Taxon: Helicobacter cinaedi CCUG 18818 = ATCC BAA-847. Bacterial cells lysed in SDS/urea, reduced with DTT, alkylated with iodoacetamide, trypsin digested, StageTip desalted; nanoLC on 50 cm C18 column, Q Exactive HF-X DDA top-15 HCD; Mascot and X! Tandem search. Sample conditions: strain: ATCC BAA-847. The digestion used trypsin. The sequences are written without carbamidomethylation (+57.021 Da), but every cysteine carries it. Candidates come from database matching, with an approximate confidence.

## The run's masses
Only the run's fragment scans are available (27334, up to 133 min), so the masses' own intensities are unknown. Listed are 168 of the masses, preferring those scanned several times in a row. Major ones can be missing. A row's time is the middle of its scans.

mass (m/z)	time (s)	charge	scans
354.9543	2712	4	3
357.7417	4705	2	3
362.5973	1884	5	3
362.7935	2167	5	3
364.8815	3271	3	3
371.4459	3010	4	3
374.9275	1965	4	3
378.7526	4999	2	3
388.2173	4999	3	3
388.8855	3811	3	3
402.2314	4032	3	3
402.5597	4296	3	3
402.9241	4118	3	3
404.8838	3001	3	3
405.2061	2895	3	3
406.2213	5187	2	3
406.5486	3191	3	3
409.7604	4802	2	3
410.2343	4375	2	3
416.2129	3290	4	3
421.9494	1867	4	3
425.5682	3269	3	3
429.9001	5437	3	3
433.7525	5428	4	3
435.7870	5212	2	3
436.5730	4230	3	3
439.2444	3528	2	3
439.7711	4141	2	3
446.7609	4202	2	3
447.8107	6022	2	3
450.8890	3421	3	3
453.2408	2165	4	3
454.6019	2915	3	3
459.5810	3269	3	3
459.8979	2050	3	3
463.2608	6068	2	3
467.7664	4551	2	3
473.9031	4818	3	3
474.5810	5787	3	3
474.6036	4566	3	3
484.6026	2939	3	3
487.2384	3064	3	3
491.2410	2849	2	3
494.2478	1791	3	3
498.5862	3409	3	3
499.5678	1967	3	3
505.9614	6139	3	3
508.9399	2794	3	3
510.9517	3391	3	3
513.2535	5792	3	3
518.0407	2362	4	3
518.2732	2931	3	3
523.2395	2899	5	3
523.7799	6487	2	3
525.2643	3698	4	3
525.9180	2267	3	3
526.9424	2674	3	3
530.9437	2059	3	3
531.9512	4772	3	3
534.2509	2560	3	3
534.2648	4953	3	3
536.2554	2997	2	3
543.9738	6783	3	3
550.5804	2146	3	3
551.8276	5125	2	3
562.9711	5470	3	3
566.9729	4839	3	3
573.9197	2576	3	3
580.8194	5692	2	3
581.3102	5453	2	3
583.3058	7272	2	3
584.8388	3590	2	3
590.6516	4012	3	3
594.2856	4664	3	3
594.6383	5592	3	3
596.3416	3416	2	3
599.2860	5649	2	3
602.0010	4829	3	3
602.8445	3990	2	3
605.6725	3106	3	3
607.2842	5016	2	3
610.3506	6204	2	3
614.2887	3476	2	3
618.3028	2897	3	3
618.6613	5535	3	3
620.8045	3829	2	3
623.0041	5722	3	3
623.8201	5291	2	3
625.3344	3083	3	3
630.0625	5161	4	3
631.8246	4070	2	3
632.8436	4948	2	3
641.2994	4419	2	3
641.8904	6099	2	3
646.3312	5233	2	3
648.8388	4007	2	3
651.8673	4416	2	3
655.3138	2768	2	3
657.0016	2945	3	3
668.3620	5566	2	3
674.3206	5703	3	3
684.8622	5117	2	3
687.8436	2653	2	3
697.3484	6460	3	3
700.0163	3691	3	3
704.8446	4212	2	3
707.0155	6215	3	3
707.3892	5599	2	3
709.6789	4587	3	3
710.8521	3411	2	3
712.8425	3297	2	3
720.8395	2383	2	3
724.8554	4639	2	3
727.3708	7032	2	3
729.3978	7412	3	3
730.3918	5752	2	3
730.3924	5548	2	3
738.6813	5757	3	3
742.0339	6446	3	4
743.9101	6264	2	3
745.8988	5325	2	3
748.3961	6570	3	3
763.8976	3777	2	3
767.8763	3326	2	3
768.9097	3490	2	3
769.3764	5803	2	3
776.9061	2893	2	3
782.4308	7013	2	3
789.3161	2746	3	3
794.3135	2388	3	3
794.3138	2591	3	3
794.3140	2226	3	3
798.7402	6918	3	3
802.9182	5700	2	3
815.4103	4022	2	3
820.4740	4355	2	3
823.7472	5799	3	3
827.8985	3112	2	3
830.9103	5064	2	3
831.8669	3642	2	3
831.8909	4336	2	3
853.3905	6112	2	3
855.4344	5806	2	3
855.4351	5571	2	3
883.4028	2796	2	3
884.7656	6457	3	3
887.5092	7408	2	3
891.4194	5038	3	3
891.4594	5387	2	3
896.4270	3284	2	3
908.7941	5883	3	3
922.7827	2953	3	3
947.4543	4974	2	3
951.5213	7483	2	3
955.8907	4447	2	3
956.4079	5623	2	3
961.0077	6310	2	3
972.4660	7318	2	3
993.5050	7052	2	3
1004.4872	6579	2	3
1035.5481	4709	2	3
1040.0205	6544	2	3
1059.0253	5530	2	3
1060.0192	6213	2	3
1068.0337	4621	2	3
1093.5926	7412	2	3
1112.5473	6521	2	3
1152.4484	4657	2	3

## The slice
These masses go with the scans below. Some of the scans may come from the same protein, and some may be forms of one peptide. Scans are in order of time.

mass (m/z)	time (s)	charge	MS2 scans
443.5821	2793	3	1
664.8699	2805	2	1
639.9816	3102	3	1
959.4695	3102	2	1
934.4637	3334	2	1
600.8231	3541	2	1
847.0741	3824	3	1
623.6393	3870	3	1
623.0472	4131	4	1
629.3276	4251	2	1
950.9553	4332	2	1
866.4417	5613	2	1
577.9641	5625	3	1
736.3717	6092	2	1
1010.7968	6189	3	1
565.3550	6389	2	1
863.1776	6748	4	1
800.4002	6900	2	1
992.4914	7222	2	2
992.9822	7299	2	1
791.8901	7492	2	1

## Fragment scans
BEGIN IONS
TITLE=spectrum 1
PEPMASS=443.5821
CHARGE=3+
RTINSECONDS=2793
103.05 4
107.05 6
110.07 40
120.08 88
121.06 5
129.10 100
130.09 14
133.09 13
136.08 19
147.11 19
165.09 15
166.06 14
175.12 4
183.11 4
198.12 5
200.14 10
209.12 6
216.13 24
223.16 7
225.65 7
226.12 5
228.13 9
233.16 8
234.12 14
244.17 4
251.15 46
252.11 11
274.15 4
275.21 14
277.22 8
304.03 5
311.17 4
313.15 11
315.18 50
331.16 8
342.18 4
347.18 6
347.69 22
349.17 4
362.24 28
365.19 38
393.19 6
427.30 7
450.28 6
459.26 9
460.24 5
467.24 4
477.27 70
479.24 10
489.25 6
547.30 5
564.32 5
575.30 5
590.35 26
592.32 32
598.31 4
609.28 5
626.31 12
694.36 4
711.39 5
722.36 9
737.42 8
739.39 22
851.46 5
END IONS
Explained peaks:
imm H: 110.07
imm F: 120.08
y1-H2O: 129.10
y1-NH3: 130.09
y1: 147.11
internal SK-H2O: 198.12
internal NL-CO: 200.14
internal SK: 216.13
a2: 223.16
internal NL: 228.13
b2: 251.15
internal HN: 252.11
y2: 275.21
internal DSK-H2O: 313.15
internal DSK: 331.16
internal NLN: 342.18
b3-H2O: 347.18
y3: 362.24
b3: 365.19
y4-H2O: 459.26
y4-NH3: 460.24
y4: 477.27
internal HNLN: 479.24
internal NLNF: 489.25
a5: 564.32
b5-NH3: 575.30
y5: 590.35
b5: 592.32
a6: 711.39
b6-NH3: 722.36
y6: 737.42
b6: 739.39
y7: 851.46
Shortlist:
#1 IHNLNFIDSKK, probability 99%

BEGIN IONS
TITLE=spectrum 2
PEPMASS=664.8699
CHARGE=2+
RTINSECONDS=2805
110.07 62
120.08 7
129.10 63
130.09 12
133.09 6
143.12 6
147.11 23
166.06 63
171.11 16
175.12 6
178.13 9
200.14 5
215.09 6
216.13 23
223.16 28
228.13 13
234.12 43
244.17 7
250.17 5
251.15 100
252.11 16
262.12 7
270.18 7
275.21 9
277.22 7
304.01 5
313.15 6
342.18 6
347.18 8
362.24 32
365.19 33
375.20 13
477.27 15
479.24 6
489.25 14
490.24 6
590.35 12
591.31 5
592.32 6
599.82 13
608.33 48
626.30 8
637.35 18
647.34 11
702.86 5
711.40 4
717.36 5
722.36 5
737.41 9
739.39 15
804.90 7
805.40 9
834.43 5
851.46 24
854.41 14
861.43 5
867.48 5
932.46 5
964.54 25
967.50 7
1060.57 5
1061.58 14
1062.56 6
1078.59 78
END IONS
The same neutral mass as scan 1, in a different charge state and at about the same time. The peaks in common include scan 1's b6, y1, y2, y3, y4, y5, y6 and y7.
Explained peaks:
imm H: 110.07
imm F: 120.08
y1-H2O: 129.10
y1-NH3: 130.09
y1: 147.11
internal NL-CO: 200.14
internal SK: 216.13
a2: 223.16
internal NL: 228.13
internal NF-CO: 234.12
b2: 251.15
internal HN: 252.11
internal NF: 262.12
y2: 275.21
internal NLN: 342.18
b3-H2O: 347.18
y3: 362.24
b3: 365.19
internal LNF: 375.20
y4: 477.27
internal HNLN: 479.24
internal NLNF: 489.25
y5: 590.35
b5: 592.32
y10-NH3 2+: 599.82
y10 2+: 608.33
a6: 711.40
b6-NH3: 722.36
y6: 737.41
b6: 739.39
y7-NH3: 834.43
y7: 851.46
y8: 964.54
b8: 967.50
y9-H2O: 1060.57
y9: 1078.59
Shortlist:
#1 IHNLNFIDSKK, probability 99%

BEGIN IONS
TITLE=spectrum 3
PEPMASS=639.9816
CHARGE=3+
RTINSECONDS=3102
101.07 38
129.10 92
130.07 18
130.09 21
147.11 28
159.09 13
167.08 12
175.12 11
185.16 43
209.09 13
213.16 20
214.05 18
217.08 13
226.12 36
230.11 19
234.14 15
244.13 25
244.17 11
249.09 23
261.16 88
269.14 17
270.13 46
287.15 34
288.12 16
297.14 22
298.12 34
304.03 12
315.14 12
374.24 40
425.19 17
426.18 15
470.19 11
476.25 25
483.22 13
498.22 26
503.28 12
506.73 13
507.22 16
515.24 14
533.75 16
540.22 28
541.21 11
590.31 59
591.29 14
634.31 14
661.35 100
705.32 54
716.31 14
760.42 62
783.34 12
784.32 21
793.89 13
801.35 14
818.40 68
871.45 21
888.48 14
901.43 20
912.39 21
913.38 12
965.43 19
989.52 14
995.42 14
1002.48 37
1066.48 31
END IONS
Explained peaks:
a1: 101.07
y1-H2O: 129.10
y1-NH3: 130.09
y1: 147.11
imm W: 159.09
internal SE: 217.08
internal QT: 230.11
y2-NH3: 244.13
y2: 261.16
a2: 287.15
internal ASE: 288.12
b2-H2O: 297.14
b2-NH3: 298.12
b2: 315.14
y3: 374.24
b3-H2O: 425.19
b3-NH3: 426.18
y4: 503.28
b8-H2O 2+: 506.73
b8-NH3 2+: 507.22
b4-H2O: 540.22
b4-NH3: 541.21
y5: 590.31
parent-NH3 3+: 634.31
y6: 661.35
y7: 760.42
b6-H2O: 783.34
b6-NH3: 784.32
y14-NH3 2+: 793.89
b6: 801.35
y8-NH3: 871.45
y8: 888.48
y9: 989.52
Shortlist:
#1 QWQDKDQTQVASEINK, probability 99%
Likely interfering peptide: VLTM[Oxidation]LNDTAER (2+, m/z 639.82): y1 175.12, b2 213.16, y4 476.25, y6 705.32, y7 818.40, y8 965.43, y9 1066.48

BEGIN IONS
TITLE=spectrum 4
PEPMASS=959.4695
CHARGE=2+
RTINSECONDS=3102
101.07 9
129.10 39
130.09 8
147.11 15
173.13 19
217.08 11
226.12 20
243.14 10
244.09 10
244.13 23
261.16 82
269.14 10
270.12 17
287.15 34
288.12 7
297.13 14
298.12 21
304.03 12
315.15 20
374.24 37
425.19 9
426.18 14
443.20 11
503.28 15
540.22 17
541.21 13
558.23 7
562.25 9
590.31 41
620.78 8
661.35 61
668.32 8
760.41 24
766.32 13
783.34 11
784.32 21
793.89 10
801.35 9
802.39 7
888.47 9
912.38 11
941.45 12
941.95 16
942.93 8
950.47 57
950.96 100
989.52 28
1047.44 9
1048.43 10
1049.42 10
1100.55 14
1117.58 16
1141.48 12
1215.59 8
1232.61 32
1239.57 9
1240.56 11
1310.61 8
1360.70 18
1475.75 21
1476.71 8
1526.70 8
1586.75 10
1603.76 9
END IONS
Same neutral mass as scan 3, in a different charge state and at about the same time. Shared peaks include scan 3's y2, y3, y4, y5, y6, y7, y8 and y9.
Explained peaks:
a1: 101.07
y1-H2O: 129.10
y1-NH3: 130.09
y1: 147.11
internal SE: 217.08
y2-H2O: 243.14
internal QD: 244.09
y2-NH3: 244.13
y2: 261.16
a2: 287.15
internal ASE: 288.12
b2-H2O: 297.13
b2-NH3: 298.12
b2: 315.15
y3: 374.24
b3-H2O: 425.19
b3-NH3: 426.18
b3: 443.20
y4: 503.28
b4-H2O: 540.22
b4-NH3: 541.21
b4: 558.23
y5: 590.31
b10-NH3 2+: 620.78
y6: 661.35
b5-H2O: 668.32
y7: 760.41
b6-H2O: 783.34
b6-NH3: 784.32
y14-NH3 2+: 793.89
b6: 801.35
y14 2+: 802.39
y8: 888.47
b7-NH3: 912.38
parent-H2O 2+: 950.47
parent-NH3 2+: 950.96
y9: 989.52
y10-NH3: 1100.55
y10: 1117.58
b9-NH3: 1141.48
y11-NH3: 1215.59
y11: 1232.61
b10-H2O: 1239.57
b10-NH3: 1240.56
b11-H2O: 1310.61
y12: 1360.70
y13: 1475.75
b13-H2O: 1526.70
y14-NH3: 1586.75
Shortlist:
#1 QWQDKDQTQVASEINK, probability 99%

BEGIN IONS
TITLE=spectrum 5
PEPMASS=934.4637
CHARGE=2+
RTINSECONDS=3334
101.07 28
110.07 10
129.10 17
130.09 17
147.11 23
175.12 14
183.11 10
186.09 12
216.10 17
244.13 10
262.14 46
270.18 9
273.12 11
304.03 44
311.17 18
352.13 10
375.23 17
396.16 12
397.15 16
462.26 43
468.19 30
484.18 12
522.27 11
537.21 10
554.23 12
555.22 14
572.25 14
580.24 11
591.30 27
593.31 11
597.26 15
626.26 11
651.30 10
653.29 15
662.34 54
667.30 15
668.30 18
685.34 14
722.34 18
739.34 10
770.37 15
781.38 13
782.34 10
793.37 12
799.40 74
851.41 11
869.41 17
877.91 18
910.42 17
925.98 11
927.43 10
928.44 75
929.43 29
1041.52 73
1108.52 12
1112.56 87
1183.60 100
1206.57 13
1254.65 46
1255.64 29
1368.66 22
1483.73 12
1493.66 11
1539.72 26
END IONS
Explained peaks:
imm Q: 101.07
imm H: 110.07
y1-H2O: 129.10
y1-NH3: 130.09
y1: 147.11
b2-H2O: 183.11
internal QG: 186.09
internal SQ: 216.10
y2-H2O: 244.13
y2: 262.14
internal SQG: 273.12
b3-H2O: 311.17
y3: 375.23
y4: 462.26
y5: 591.30
b6-NH3: 597.26
y6: 662.34
b7-H2O: 667.30
b7-NH3: 668.30
b7: 685.34
b8-NH3: 739.34
y15 2+: 770.37
y7-H2O: 781.38
y7: 799.40
y17-NH3 2+: 869.41
y17 2+: 877.91
y8-H2O: 910.42
y8: 928.44
y9: 1041.52
y10: 1112.56
y11: 1183.60
b12: 1206.57
y12: 1254.65
y13: 1368.66
y15: 1539.72
Shortlist:
#1 ISQGNNAAAIEHAESLDK, probability 99%

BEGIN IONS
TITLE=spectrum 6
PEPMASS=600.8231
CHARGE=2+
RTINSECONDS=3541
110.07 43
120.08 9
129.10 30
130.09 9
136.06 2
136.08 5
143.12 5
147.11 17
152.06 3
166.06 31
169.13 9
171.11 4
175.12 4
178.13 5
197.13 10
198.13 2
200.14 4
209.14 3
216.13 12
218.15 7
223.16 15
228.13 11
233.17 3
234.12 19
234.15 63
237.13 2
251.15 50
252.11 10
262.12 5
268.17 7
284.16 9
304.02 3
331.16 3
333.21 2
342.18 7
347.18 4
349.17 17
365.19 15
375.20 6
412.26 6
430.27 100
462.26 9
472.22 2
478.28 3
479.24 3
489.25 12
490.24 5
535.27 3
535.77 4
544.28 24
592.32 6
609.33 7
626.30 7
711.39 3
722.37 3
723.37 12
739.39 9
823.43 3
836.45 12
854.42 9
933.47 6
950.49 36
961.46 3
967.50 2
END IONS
Compared with scan 1, this peptide measures about 128.09 Da lighter. The peaks in common include scan 1's b2, b3, b5, b6 and y1. Moved by the same mass: that scan's y3 to 234.15 (y2 here), y4 to 349.17 (y3 here), y5 to 462.26 (y4 here), y6 to 609.33 (y5 here), y7 to 723.37 (y6 here).
Explained peaks:
imm H: 110.07
imm F: 120.08
y1-H2O: 129.10
y1-NH3: 130.09
y1: 147.11
internal NL-CO: 200.14
y2-H2O: 216.13
a2: 223.16
internal NL: 228.13
internal NF-CO: 234.12
y2: 234.15
b2: 251.15
internal HN: 252.11
internal NF: 262.12
y3-H2O: 331.16
internal NLN: 342.18
b3-H2O: 347.18
y3: 349.17
b3: 365.19
internal LNF: 375.20
y4: 462.26
b4: 478.28
internal HNLN: 479.24
internal NLNF: 489.25
y9-H2O 2+: 535.27
y9-NH3 2+: 535.77
y9 2+: 544.28
b5: 592.32
y5: 609.33
a6: 711.39
b6-NH3: 722.37
y6: 723.37
b6: 739.39
y7: 836.45
y8-NH3: 933.47
y8: 950.49
b8: 967.50
Shortlist:
#1 IHNLNFIDSK, probability 99%

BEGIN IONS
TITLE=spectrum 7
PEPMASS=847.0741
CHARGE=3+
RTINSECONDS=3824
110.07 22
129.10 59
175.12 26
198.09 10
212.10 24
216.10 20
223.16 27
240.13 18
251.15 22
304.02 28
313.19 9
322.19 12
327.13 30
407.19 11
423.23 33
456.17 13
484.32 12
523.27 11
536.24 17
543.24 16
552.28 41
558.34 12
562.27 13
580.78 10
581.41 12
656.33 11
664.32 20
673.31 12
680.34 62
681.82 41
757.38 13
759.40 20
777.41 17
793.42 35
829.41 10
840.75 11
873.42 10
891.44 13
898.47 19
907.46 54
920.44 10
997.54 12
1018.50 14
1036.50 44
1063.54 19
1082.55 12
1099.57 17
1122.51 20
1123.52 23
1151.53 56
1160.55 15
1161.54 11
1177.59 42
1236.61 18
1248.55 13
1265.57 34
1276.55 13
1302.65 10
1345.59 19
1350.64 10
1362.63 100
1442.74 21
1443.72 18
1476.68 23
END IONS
Explained peaks:
y1: 175.12
internal NT-H2O: 198.09
internal NP: 212.10
internal NT: 216.10
b2-H2O: 240.13
y2: 322.19
internal PND: 327.13
internal YDK: 407.19
y3: 423.23
internal PNDE: 456.17
b9-H2O 2+: 523.27
b4: 536.24
y4: 552.28
b10-NH3 2+: 580.78
b5: 664.32
y11-NH3 2+: 673.31
y5: 680.34
y11 2+: 681.82
b6-H2O: 759.40
b6: 777.41
y6: 793.42
y7: 907.46
y8-H2O: 1018.50
y8: 1036.50
b9: 1063.54
y9: 1151.53
b10-NH3: 1160.55
b10: 1177.59
y10-NH3: 1248.55
y10: 1265.57
y11-NH3: 1345.59
y11: 1362.63
y12: 1476.68
Shortlist:
#1 KEYDKINTANPNDENLQETFR, probability 99%

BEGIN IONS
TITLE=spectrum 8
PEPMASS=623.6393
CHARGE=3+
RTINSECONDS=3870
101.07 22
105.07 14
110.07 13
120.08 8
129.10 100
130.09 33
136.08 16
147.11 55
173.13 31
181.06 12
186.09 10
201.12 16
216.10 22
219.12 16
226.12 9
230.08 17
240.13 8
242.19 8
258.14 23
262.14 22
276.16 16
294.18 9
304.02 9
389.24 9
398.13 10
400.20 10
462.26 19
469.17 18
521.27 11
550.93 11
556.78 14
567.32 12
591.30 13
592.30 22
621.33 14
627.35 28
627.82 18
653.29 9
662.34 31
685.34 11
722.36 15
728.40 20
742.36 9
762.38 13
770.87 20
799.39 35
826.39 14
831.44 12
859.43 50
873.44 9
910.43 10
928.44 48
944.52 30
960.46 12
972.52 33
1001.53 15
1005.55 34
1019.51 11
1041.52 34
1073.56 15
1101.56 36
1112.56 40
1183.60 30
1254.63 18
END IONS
Against scan 5, this peptide measures about 0.98 Da heavier. The peaks in common include that scan's y5, y6, y7, y8, y9, y10, y11 and y12. Moved by the same mass, divided by the ion's charge: scan 5's y15 2+ to 770.87.
Explained peaks:
imm Q: 101.07
imm H: 110.07
y1-H2O: 129.10
y1-NH3: 130.09
y1: 147.11
a2: 173.13
internal QG: 186.09
b2: 201.12
internal SQ: 216.10
internal NN[Deamidated]: 230.08
y2: 262.14
y7 2+: 400.20
y4: 462.26
y9 2+: 521.27
y10 2+: 556.78
y5: 591.30
y11 2+: 592.30
y12 2+: 627.82
y6: 662.34
y13 2+: 685.34
y14 2+: 742.36
y15 2+: 770.87
y7: 799.39
y16-NH3 2+: 826.39
y8-H2O: 910.43
y8: 928.44
y9: 1041.52
y10: 1112.56
y11: 1183.60
y12: 1254.63
Shortlist:
#1 ISQGNN[Deamidated]AAAIEHAESLDK, probability 80%
#2 ISQGN[Deamidated]NAAAIEHAESLDK, probability 20%
Localization is not certain.

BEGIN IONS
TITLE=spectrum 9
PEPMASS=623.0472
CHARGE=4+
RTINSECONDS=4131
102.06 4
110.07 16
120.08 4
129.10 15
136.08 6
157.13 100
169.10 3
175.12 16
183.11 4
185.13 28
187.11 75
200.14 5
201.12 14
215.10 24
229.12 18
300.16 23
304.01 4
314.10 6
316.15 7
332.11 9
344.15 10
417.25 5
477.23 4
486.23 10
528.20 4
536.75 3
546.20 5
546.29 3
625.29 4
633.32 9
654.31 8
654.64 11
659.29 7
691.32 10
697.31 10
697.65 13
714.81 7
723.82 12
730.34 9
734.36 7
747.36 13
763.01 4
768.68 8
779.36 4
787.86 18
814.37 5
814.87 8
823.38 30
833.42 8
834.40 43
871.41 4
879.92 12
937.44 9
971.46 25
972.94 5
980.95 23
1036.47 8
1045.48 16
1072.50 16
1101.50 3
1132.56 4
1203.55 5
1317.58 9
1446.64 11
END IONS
Explained peaks: none
Shortlist: unidentified

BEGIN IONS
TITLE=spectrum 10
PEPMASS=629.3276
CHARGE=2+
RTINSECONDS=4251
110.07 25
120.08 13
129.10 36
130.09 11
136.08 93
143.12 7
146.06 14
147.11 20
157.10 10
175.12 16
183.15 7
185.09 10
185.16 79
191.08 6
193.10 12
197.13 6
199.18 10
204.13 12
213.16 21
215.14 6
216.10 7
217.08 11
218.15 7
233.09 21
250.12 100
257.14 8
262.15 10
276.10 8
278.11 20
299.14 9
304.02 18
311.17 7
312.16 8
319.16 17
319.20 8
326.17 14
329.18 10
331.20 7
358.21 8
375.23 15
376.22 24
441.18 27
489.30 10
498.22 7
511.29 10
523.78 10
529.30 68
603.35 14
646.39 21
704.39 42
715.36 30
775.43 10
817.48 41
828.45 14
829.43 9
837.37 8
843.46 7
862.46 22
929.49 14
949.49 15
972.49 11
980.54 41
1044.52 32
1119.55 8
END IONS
Explained peaks:
y1-H2O: 129.10
y1-NH3: 130.09
imm Y: 136.08
y1: 147.11
y2: 218.15
a2: 250.12
b2: 278.11
internal LTN-H2O: 311.17
y3: 319.20
internal LTN: 329.18
y4-H2O: 358.21
y4: 376.22
b3: 441.18
y5: 489.30
y6: 603.35
y7: 704.39
y8: 817.48
y9: 980.54
Shortlist:
#1 NYYLTNIGTAK, probability 99%

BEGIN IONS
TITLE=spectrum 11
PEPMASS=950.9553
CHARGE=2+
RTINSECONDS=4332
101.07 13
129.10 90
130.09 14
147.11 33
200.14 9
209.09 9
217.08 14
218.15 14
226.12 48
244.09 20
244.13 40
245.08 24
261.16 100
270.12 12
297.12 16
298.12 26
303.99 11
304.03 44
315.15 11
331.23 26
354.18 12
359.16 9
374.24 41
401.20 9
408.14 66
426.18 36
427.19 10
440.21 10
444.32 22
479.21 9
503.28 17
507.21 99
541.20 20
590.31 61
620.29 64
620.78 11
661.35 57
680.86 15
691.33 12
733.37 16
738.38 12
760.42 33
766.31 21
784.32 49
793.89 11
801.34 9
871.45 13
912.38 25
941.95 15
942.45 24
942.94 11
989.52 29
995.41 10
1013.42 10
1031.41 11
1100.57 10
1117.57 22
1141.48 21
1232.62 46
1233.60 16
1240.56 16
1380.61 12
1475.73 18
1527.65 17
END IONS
Against scan 3, the neutral mass is about 17.03 Da lighter. Recurring here: scan 3's y1, y2, y3, y4, y5, y6, y7 and y9. Shifted by that mass: scan 3's b2 to 298.12, b6 to 784.32.
Explained peaks:
imm Q: 101.07
y1-H2O: 129.10
y1-NH3: 130.09
y1: 147.11
internal SE: 217.08
internal QD: 244.09
y2-NH3: 244.13
y2: 261.16
a2: 270.12
b2: 298.12
internal WQ: 315.15
internal DKD: 359.16
y3: 374.24
internal ASEI: 401.20
b3: 426.18
y4: 503.28
b4: 541.20
y5: 590.31
b10 2+: 620.78
y6: 661.35
y12 2+: 680.86
y13 2+: 738.38
y7: 760.42
b6-H2O: 766.31
b6: 784.32
y14-NH3 2+: 793.89
y8-NH3: 871.45
b7: 912.38
parent-H2O 2+: 941.95
parent-NH3 2+: 942.45
y9: 989.52
b8-H2O: 995.41
b8: 1013.42
y10-NH3: 1100.57
y10: 1117.57
b9: 1141.48
y11: 1232.62
b10: 1240.56
b12-H2O: 1380.61
y13: 1475.73
b13: 1527.65
Shortlist:
#1 [Gln->pyro-Glu]-QWQDKDQTQVASEINK, probability 99%

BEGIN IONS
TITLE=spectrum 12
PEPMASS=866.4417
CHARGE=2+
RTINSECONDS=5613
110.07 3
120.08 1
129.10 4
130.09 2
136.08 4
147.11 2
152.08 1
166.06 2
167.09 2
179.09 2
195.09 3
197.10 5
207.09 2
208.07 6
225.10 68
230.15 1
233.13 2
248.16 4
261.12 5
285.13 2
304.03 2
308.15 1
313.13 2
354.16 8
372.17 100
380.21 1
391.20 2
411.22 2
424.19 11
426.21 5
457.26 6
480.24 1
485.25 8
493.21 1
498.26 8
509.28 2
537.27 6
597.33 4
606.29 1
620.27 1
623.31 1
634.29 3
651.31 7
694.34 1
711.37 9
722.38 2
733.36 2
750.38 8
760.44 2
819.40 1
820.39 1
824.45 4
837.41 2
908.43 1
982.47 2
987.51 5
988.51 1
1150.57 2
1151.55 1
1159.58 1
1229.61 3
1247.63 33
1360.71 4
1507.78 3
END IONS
Explained peaks:
imm H: 110.07
imm F: 120.08
y1-H2O: 129.10
y1-NH3: 130.09
imm Y: 136.08
y1: 147.11
a2: 197.10
b2-H2O: 207.09
b2: 225.10
y2-H2O: 230.15
internal PY-CO: 233.13
y2: 248.16
internal PY: 261.12
internal HF: 285.13
b3-H2O: 354.16
b3: 372.17
internal YIN: 391.20
y3: 411.22
internal PYY: 424.19
a4: 457.26
y4-H2O: 480.24
b4: 485.25
y4: 498.26
internal IPYY: 537.27
y5: 597.33
internal PYYIN: 651.31
y6-NH3: 694.34
y6: 711.37
internal PYYINV: 750.38
y7: 824.45
b7: 908.43
y8: 987.51
y9: 1150.57
y10-H2O: 1229.61
y10: 1247.63
y11: 1360.71
y12: 1507.78
Shortlist:
#1 SHFIPYYINVSYTK, probability 99%

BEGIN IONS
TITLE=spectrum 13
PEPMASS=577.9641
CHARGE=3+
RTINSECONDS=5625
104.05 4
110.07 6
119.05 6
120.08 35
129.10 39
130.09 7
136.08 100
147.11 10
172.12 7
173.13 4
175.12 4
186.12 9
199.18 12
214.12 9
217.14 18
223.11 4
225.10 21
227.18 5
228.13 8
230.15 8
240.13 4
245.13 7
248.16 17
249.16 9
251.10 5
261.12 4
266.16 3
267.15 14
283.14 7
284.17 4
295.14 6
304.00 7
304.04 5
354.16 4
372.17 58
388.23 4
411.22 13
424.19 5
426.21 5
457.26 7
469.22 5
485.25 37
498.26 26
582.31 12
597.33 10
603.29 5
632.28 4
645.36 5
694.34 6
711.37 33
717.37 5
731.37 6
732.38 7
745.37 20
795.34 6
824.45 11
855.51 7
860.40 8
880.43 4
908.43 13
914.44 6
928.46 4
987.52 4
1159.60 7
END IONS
The same neutral mass as scan 12, at another charge and at about the same time. The peaks in common include that scan's y1, y2, y3, y4, y5, y6, y7 and y8.
Explained peaks:
imm H: 110.07
imm F: 120.08
y1-H2O: 129.10
y1-NH3: 130.09
imm Y: 136.08
y1: 147.11
internal NV-CO: 186.12
internal NV: 214.12
internal SY-CO: 223.11
b2: 225.10
internal IN: 228.13
y2-H2O: 230.15
y2: 248.16
internal SY: 251.10
internal PY: 261.12
b3-H2O: 354.16
b3: 372.17
y3: 411.22
internal PYY: 424.19
a4: 457.26
b4: 485.25
y4: 498.26
b5: 582.31
y5: 597.33
y6-NH3: 694.34
y6: 711.37
a6: 717.37
b6: 745.37
y7: 824.45
a7: 880.43
b7: 908.43
y8: 987.52
Shortlist:
#1 SHFIPYYINVSYTK, probability 99%

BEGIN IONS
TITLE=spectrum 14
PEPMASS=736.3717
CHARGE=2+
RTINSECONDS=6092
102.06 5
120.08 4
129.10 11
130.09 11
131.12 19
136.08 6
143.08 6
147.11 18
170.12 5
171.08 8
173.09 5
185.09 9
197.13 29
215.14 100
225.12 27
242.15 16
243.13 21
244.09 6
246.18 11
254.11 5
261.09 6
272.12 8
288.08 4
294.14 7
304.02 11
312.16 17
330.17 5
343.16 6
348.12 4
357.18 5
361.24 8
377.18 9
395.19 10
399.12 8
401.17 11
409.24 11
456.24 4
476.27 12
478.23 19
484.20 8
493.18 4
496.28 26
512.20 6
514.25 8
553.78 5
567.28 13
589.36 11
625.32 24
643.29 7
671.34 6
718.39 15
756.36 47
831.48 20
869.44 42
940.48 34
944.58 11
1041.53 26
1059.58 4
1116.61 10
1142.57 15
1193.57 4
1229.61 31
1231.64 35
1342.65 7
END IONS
Explained peaks:
a1: 102.06
y1-H2O: 129.10
y1-NH3: 130.09
imm Y: 136.08
y1: 147.11
internal TA: 173.09
a2: 215.14
b2-H2O: 225.12
b2: 243.13
y2: 246.18
internal ME: 261.09
b3-H2O: 312.16
b3: 330.17
internal MES: 348.12
y3: 409.24
b5-H2O: 514.25
y5: 625.32
y6: 756.36
y7: 869.44
y8: 940.48
y9: 1041.53
y10: 1142.57
y11: 1229.61
Shortlist:
#1 ELSTTALMESYVK, probability 99%
Likely interfering peptide: LQDGDIIEIDTLK (2+, m/z 736.90): b2 242.15, b3 357.18, y3 361.24, y4 476.27, y5 589.36, y6 718.39, y7 831.48, y10 1116.61, y11 1231.64

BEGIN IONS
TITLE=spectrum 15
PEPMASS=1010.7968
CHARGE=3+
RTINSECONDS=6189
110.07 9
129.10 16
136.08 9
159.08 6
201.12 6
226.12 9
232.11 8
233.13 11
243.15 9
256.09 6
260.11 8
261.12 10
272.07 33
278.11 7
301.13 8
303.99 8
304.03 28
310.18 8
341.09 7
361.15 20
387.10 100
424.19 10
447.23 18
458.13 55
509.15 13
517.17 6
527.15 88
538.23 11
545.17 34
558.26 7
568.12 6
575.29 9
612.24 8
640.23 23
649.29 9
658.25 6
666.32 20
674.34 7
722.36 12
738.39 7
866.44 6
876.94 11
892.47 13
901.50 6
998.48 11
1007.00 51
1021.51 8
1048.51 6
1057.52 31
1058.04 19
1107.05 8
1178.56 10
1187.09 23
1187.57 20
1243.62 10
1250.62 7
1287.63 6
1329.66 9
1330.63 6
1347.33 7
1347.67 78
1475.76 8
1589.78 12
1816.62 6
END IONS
Explained peaks: none
Shortlist: unidentified

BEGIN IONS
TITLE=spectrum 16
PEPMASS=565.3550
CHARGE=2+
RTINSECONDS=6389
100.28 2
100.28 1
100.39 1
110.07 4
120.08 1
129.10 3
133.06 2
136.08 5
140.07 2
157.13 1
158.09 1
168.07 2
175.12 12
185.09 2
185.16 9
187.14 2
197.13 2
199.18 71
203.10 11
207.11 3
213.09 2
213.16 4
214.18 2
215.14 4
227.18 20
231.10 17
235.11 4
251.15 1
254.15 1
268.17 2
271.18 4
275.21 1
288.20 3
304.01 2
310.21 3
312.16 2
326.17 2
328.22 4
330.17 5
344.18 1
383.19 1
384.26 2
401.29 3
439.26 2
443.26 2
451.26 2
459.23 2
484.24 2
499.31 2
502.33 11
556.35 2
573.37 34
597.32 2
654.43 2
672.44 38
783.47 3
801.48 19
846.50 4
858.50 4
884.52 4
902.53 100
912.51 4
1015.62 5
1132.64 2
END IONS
Explained peaks: none
Shortlist: no peptide assigned
Part of the spectrum fits: LITEVATLLR (2+, m/z 564.85): y1 175.12, b2 227.18, y2 288.20, b3 328.22, y3 401.29, y4 502.33, y5 573.37, y6 672.44, y7 801.48, y8 902.53, y9 1015.62

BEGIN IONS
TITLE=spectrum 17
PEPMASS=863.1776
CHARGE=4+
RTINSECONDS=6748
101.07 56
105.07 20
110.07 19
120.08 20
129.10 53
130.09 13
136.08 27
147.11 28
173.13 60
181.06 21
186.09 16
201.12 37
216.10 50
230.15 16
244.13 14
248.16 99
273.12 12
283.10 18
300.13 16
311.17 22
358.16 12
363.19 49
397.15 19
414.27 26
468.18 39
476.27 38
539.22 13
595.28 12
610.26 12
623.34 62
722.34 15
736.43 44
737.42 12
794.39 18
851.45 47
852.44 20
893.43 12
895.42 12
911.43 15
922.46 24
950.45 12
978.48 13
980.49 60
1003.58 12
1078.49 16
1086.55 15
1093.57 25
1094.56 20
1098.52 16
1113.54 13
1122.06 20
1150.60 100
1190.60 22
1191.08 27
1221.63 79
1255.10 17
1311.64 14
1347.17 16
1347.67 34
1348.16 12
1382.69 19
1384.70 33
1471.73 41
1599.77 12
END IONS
Explained peaks:
imm Q: 101.07
imm H: 110.07
imm F: 120.08
y1-H2O: 129.10
y1-NH3: 130.09
imm Y: 136.08
y1: 147.11
a2: 173.13
internal QG: 186.09
b2: 201.12
internal SQ: 216.10
y2-H2O: 230.15
internal DK: 244.13
y2: 248.16
internal SQG: 273.12
internal QGN: 300.13
b3-H2O: 311.17
internal LED: 358.16
y3: 363.19
y4: 476.27
b12-NH3 2+: 595.28
y5: 623.34
y6: 736.43
y7: 851.45
b10-H2O: 922.46
y8: 980.49
y19 2+: 1086.55
y9: 1093.57
y20-NH3 2+: 1113.54
y20 2+: 1122.06
y10: 1150.60
y21 2+: 1190.60
y11: 1221.63
y22 2+: 1255.10
y23 2+: 1311.64
y24 2+: 1347.17
y24 2+ isotope: 1347.67
y25 2+: 1382.69
y12: 1384.70
y13: 1471.73
y14: 1599.77
Shortlist:
#1 ISQGNNAAAIEHAESLDKQSYAGLEDIFLDTK via the M+1 peak, probability 95%

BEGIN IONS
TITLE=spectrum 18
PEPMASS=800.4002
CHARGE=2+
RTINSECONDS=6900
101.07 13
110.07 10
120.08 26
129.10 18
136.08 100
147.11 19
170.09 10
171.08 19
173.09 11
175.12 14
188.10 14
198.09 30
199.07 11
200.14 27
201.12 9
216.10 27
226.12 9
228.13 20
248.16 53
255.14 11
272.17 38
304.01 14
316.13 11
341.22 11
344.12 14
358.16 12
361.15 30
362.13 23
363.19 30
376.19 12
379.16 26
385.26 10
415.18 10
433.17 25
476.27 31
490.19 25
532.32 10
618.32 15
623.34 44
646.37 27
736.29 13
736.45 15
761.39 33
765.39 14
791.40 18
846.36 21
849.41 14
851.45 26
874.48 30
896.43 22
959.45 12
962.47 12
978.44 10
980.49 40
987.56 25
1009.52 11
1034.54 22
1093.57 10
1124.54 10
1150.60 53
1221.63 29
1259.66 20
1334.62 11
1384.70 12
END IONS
Explained peaks:
a1: 101.07
imm F: 120.08
y1-H2O: 129.10
imm Y: 136.08
y1: 147.11
a2: 188.10
b2-H2O: 198.09
b2-NH3: 199.07
b2: 216.10
y2: 248.16
internal LED: 358.16
b3-H2O: 361.15
b3-NH3: 362.13
y3: 363.19
internal DIF: 376.19
b3: 379.16
internal GLED: 415.18
b4-NH3: 433.17
y4: 476.27
b5-NH3: 490.19
y5: 623.34
parent-H2O 2+: 791.40
b8-H2O: 846.36
y7: 851.45
b9-H2O: 959.45
y8: 980.49
y9: 1093.57
b10: 1124.54
y10: 1150.60
y11: 1221.63
b12-H2O: 1334.62
y12: 1384.70
Shortlist:
#1 QSYAGLEDIFLDTK, probability 99%
Likely interfering peptide: EAEFDIMFGEGISR (2+, m/z 800.87): y1 175.12, y6 618.32, y7 765.39, y8 896.43, y9 1009.52

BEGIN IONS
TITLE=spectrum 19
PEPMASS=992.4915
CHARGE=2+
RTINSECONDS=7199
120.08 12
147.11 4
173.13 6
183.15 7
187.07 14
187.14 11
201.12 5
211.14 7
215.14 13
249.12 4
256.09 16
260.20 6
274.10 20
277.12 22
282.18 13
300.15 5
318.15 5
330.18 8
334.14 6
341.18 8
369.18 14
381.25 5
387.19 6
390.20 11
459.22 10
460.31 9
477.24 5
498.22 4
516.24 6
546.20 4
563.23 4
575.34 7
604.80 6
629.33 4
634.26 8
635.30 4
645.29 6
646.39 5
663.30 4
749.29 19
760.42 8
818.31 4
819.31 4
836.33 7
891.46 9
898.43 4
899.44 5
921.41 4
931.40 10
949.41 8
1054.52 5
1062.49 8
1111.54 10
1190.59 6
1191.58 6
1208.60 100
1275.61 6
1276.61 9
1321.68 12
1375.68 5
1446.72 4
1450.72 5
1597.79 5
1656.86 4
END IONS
Explained peaks:
imm F: 120.08
y1: 147.11
internal SI-CO: 173.13
internal LP-CO: 183.15
b2: 187.07
internal SI: 201.12
internal LP: 211.14
internal FE-CO: 249.12
b3-H2O: 256.09
y2: 260.20
b3: 274.10
internal FE: 277.12
internal PGY: 318.15
b4-H2O: 369.18
b4: 387.19
internal IFE: 390.20
y4: 460.31
internal ESIF: 477.24
b5-H2O: 516.24
internal PGYMN: 563.23
y5: 575.34
y11 2+: 604.80
internal PGYMNA: 634.26
a6: 635.30
b6-H2O: 645.29
b6: 663.30
y7: 760.42
y8: 891.46
y9: 1054.52
y10: 1111.54
y11-H2O: 1190.59
y11-NH3: 1191.58
y11: 1208.60
y12: 1321.68
y13: 1450.72
y14: 1597.79
Shortlist:
#1 GESIFELPGYMNADSILK, probability 99%

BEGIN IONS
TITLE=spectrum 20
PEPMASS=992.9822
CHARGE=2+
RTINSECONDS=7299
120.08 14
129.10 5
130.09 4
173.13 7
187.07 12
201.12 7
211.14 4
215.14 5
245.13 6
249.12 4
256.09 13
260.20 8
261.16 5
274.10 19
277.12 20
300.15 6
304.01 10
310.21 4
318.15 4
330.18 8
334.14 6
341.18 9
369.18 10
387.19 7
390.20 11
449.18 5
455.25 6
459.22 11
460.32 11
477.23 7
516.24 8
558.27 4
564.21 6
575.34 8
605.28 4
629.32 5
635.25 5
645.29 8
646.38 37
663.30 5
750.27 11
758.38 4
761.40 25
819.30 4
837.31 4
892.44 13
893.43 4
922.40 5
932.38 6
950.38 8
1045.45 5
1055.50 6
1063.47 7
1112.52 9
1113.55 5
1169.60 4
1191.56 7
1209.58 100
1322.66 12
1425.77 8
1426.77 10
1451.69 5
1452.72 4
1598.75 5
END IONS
Compared with scan 19, this peptide measures about 0.98 Da heavier. Recurring here: scan 19's b2, b3, b4, b6, y2, y4 and y5. Shifted by that mass: that scan's y7 to 761.40, y8 to 892.44, y9 to 1055.50, y10 to 1112.52, y11 to 1209.58.
Explained peaks:
imm F: 120.08
y1-H2O: 129.10
y1-NH3: 130.09
internal SI-CO: 173.13
b2: 187.07
internal SI: 201.12
internal LP: 211.14
internal FE-CO: 249.12
b3-H2O: 256.09
y2: 260.20
internal IF: 261.16
b3: 274.10
internal FE: 277.12
internal PGY: 318.15
b4-H2O: 369.18
b4: 387.19
internal IFE: 390.20
internal PGYM: 449.18
y4: 460.32
internal ESIF: 477.23
b5-H2O: 516.24
internal PGYMN[Deamidated]: 564.21
y5: 575.34
y11 2+: 605.28
internal PGYMN[Deamidated]A: 635.25
b6-H2O: 645.29
y6: 646.38
b6: 663.30
b7-H2O: 758.38
y7: 761.40
y8: 892.44
y9: 1055.50
y10: 1112.52
y11-H2O: 1191.56
y11: 1209.58
y12: 1322.66
y13: 1451.69
y14: 1598.75
Shortlist:
#1 GESIFELPGYMN[Deamidated]ADSILK, probability 99%

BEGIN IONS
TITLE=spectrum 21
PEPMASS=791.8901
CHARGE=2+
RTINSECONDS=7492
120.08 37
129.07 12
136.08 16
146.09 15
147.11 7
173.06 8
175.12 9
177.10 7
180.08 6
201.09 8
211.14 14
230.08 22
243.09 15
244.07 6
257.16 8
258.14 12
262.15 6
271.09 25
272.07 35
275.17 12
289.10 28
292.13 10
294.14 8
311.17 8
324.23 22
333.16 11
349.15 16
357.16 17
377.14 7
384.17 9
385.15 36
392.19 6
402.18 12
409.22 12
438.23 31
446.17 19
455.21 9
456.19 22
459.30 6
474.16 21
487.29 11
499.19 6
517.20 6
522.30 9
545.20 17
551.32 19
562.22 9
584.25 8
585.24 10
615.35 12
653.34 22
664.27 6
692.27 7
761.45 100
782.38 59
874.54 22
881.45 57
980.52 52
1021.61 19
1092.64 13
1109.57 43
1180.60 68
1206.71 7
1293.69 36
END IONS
Explained peaks:
imm F: 120.08
y1: 175.12
internal AE: 201.09
y2: 262.15
b2-H2O: 271.09
b2-NH3: 272.07
b2: 289.10
b3-H2O: 384.17
b3-NH3: 385.15
y3-NH3: 392.19
b3: 402.18
y3: 409.22
b4-H2O: 455.21
b4-NH3: 456.19
y4: 522.30
b5-H2O: 584.25
y5: 653.34
y6: 782.38
y7: 881.45
y8: 980.52
y9: 1109.57
y10: 1180.60
y11: 1293.69
Shortlist:
#1 QCIAEVVEMIFSR via the M+1 peak, probability 90%

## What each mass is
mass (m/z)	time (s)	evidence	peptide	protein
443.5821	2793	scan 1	IHNLNFIDSKK	Thioredoxin-like fold domain-containing protein (A0ABN0BA56)
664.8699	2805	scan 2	IHNLNFIDSKK	Thioredoxin-like fold domain-containing protein (A0ABN0BA56)
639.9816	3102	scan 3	QWQDKDQTQVASEINK	Thioredoxin-like fold domain-containing protein (A0ABN0BA56)
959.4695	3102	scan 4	QWQDKDQTQVASEINK	Thioredoxin-like fold domain-containing protein (A0ABN0BA56)
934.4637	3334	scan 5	ISQGNNAAAIEHAESLDK	Thioredoxin-like fold domain-containing protein (A0ABN0BA56)
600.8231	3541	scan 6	IHNLNFIDSK	Thioredoxin-like fold domain-containing protein (A0ABN0BA56)
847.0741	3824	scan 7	KEYDKINTANPNDENLQETFR	Type VI secretion system amidase effector protein Tae4 (A0AAI8MNC4)
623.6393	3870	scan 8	ISQGNN[Deamidated]AAAIEHAESLDK (site uncertain)	Thioredoxin-like fold domain-containing protein (A0ABN0BA56)
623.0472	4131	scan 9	unknown	-
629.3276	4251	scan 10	NYYLTNIGTAK	Type VI secretion system amidase effector protein Tae4 (A0AAI8MNC4)
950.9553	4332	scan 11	[Gln->pyro-Glu]-QWQDKDQTQVASEINK	Thioredoxin-like fold domain-containing protein (A0ABN0BA56)
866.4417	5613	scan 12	SHFIPYYINVSYTK	Thioredoxin-like fold domain-containing protein (A0ABN0BA56)
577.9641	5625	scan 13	SHFIPYYINVSYTK	Thioredoxin-like fold domain-containing protein (A0ABN0BA56)
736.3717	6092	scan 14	ELSTTALMESYVK	Thioredoxin-like fold domain-containing protein (A0ABN0BA56)
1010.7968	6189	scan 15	unknown	-
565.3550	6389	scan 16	unknown	-
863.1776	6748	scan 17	ISQGNNAAAIEHAESLDKQSYAGLEDIFLDTK via the M+1 peak	Thioredoxin-like fold domain-containing protein (A0ABN0BA56)
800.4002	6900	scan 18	QSYAGLEDIFLDTK	Thioredoxin-like fold domain-containing protein (A0ABN0BA56)
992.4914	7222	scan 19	GESIFELPGYMNADSILK	Thioredoxin-like fold domain-containing protein (A0ABN0BA56)
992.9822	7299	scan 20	GESIFELPGYMN[Deamidated]ADSILK	Thioredoxin-like fold domain-containing protein (A0ABN0BA56)
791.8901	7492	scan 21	QCIAEVVEMIFSR via the M+1 peak	surE

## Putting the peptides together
- Scans 1, 2, 3, 4, 5, 6, 8, 11, 12, 13, 14, 17, 18, 19 and 20: 9 peptides of Thioredoxin-like fold domain-containing protein (HCCG_00884, A0ABN0BA56). These scans cover residues 37-68, 109-146, 162-179 and 188-203 of its 205 residues.
- Scans 7 and 10: 2 peptides of Type VI secretion system amidase effector protein Tae4 (HCBAA847_1554, A0AAI8MNC4). These scans cover residues 28-48 and 226-236 of its 243 residues.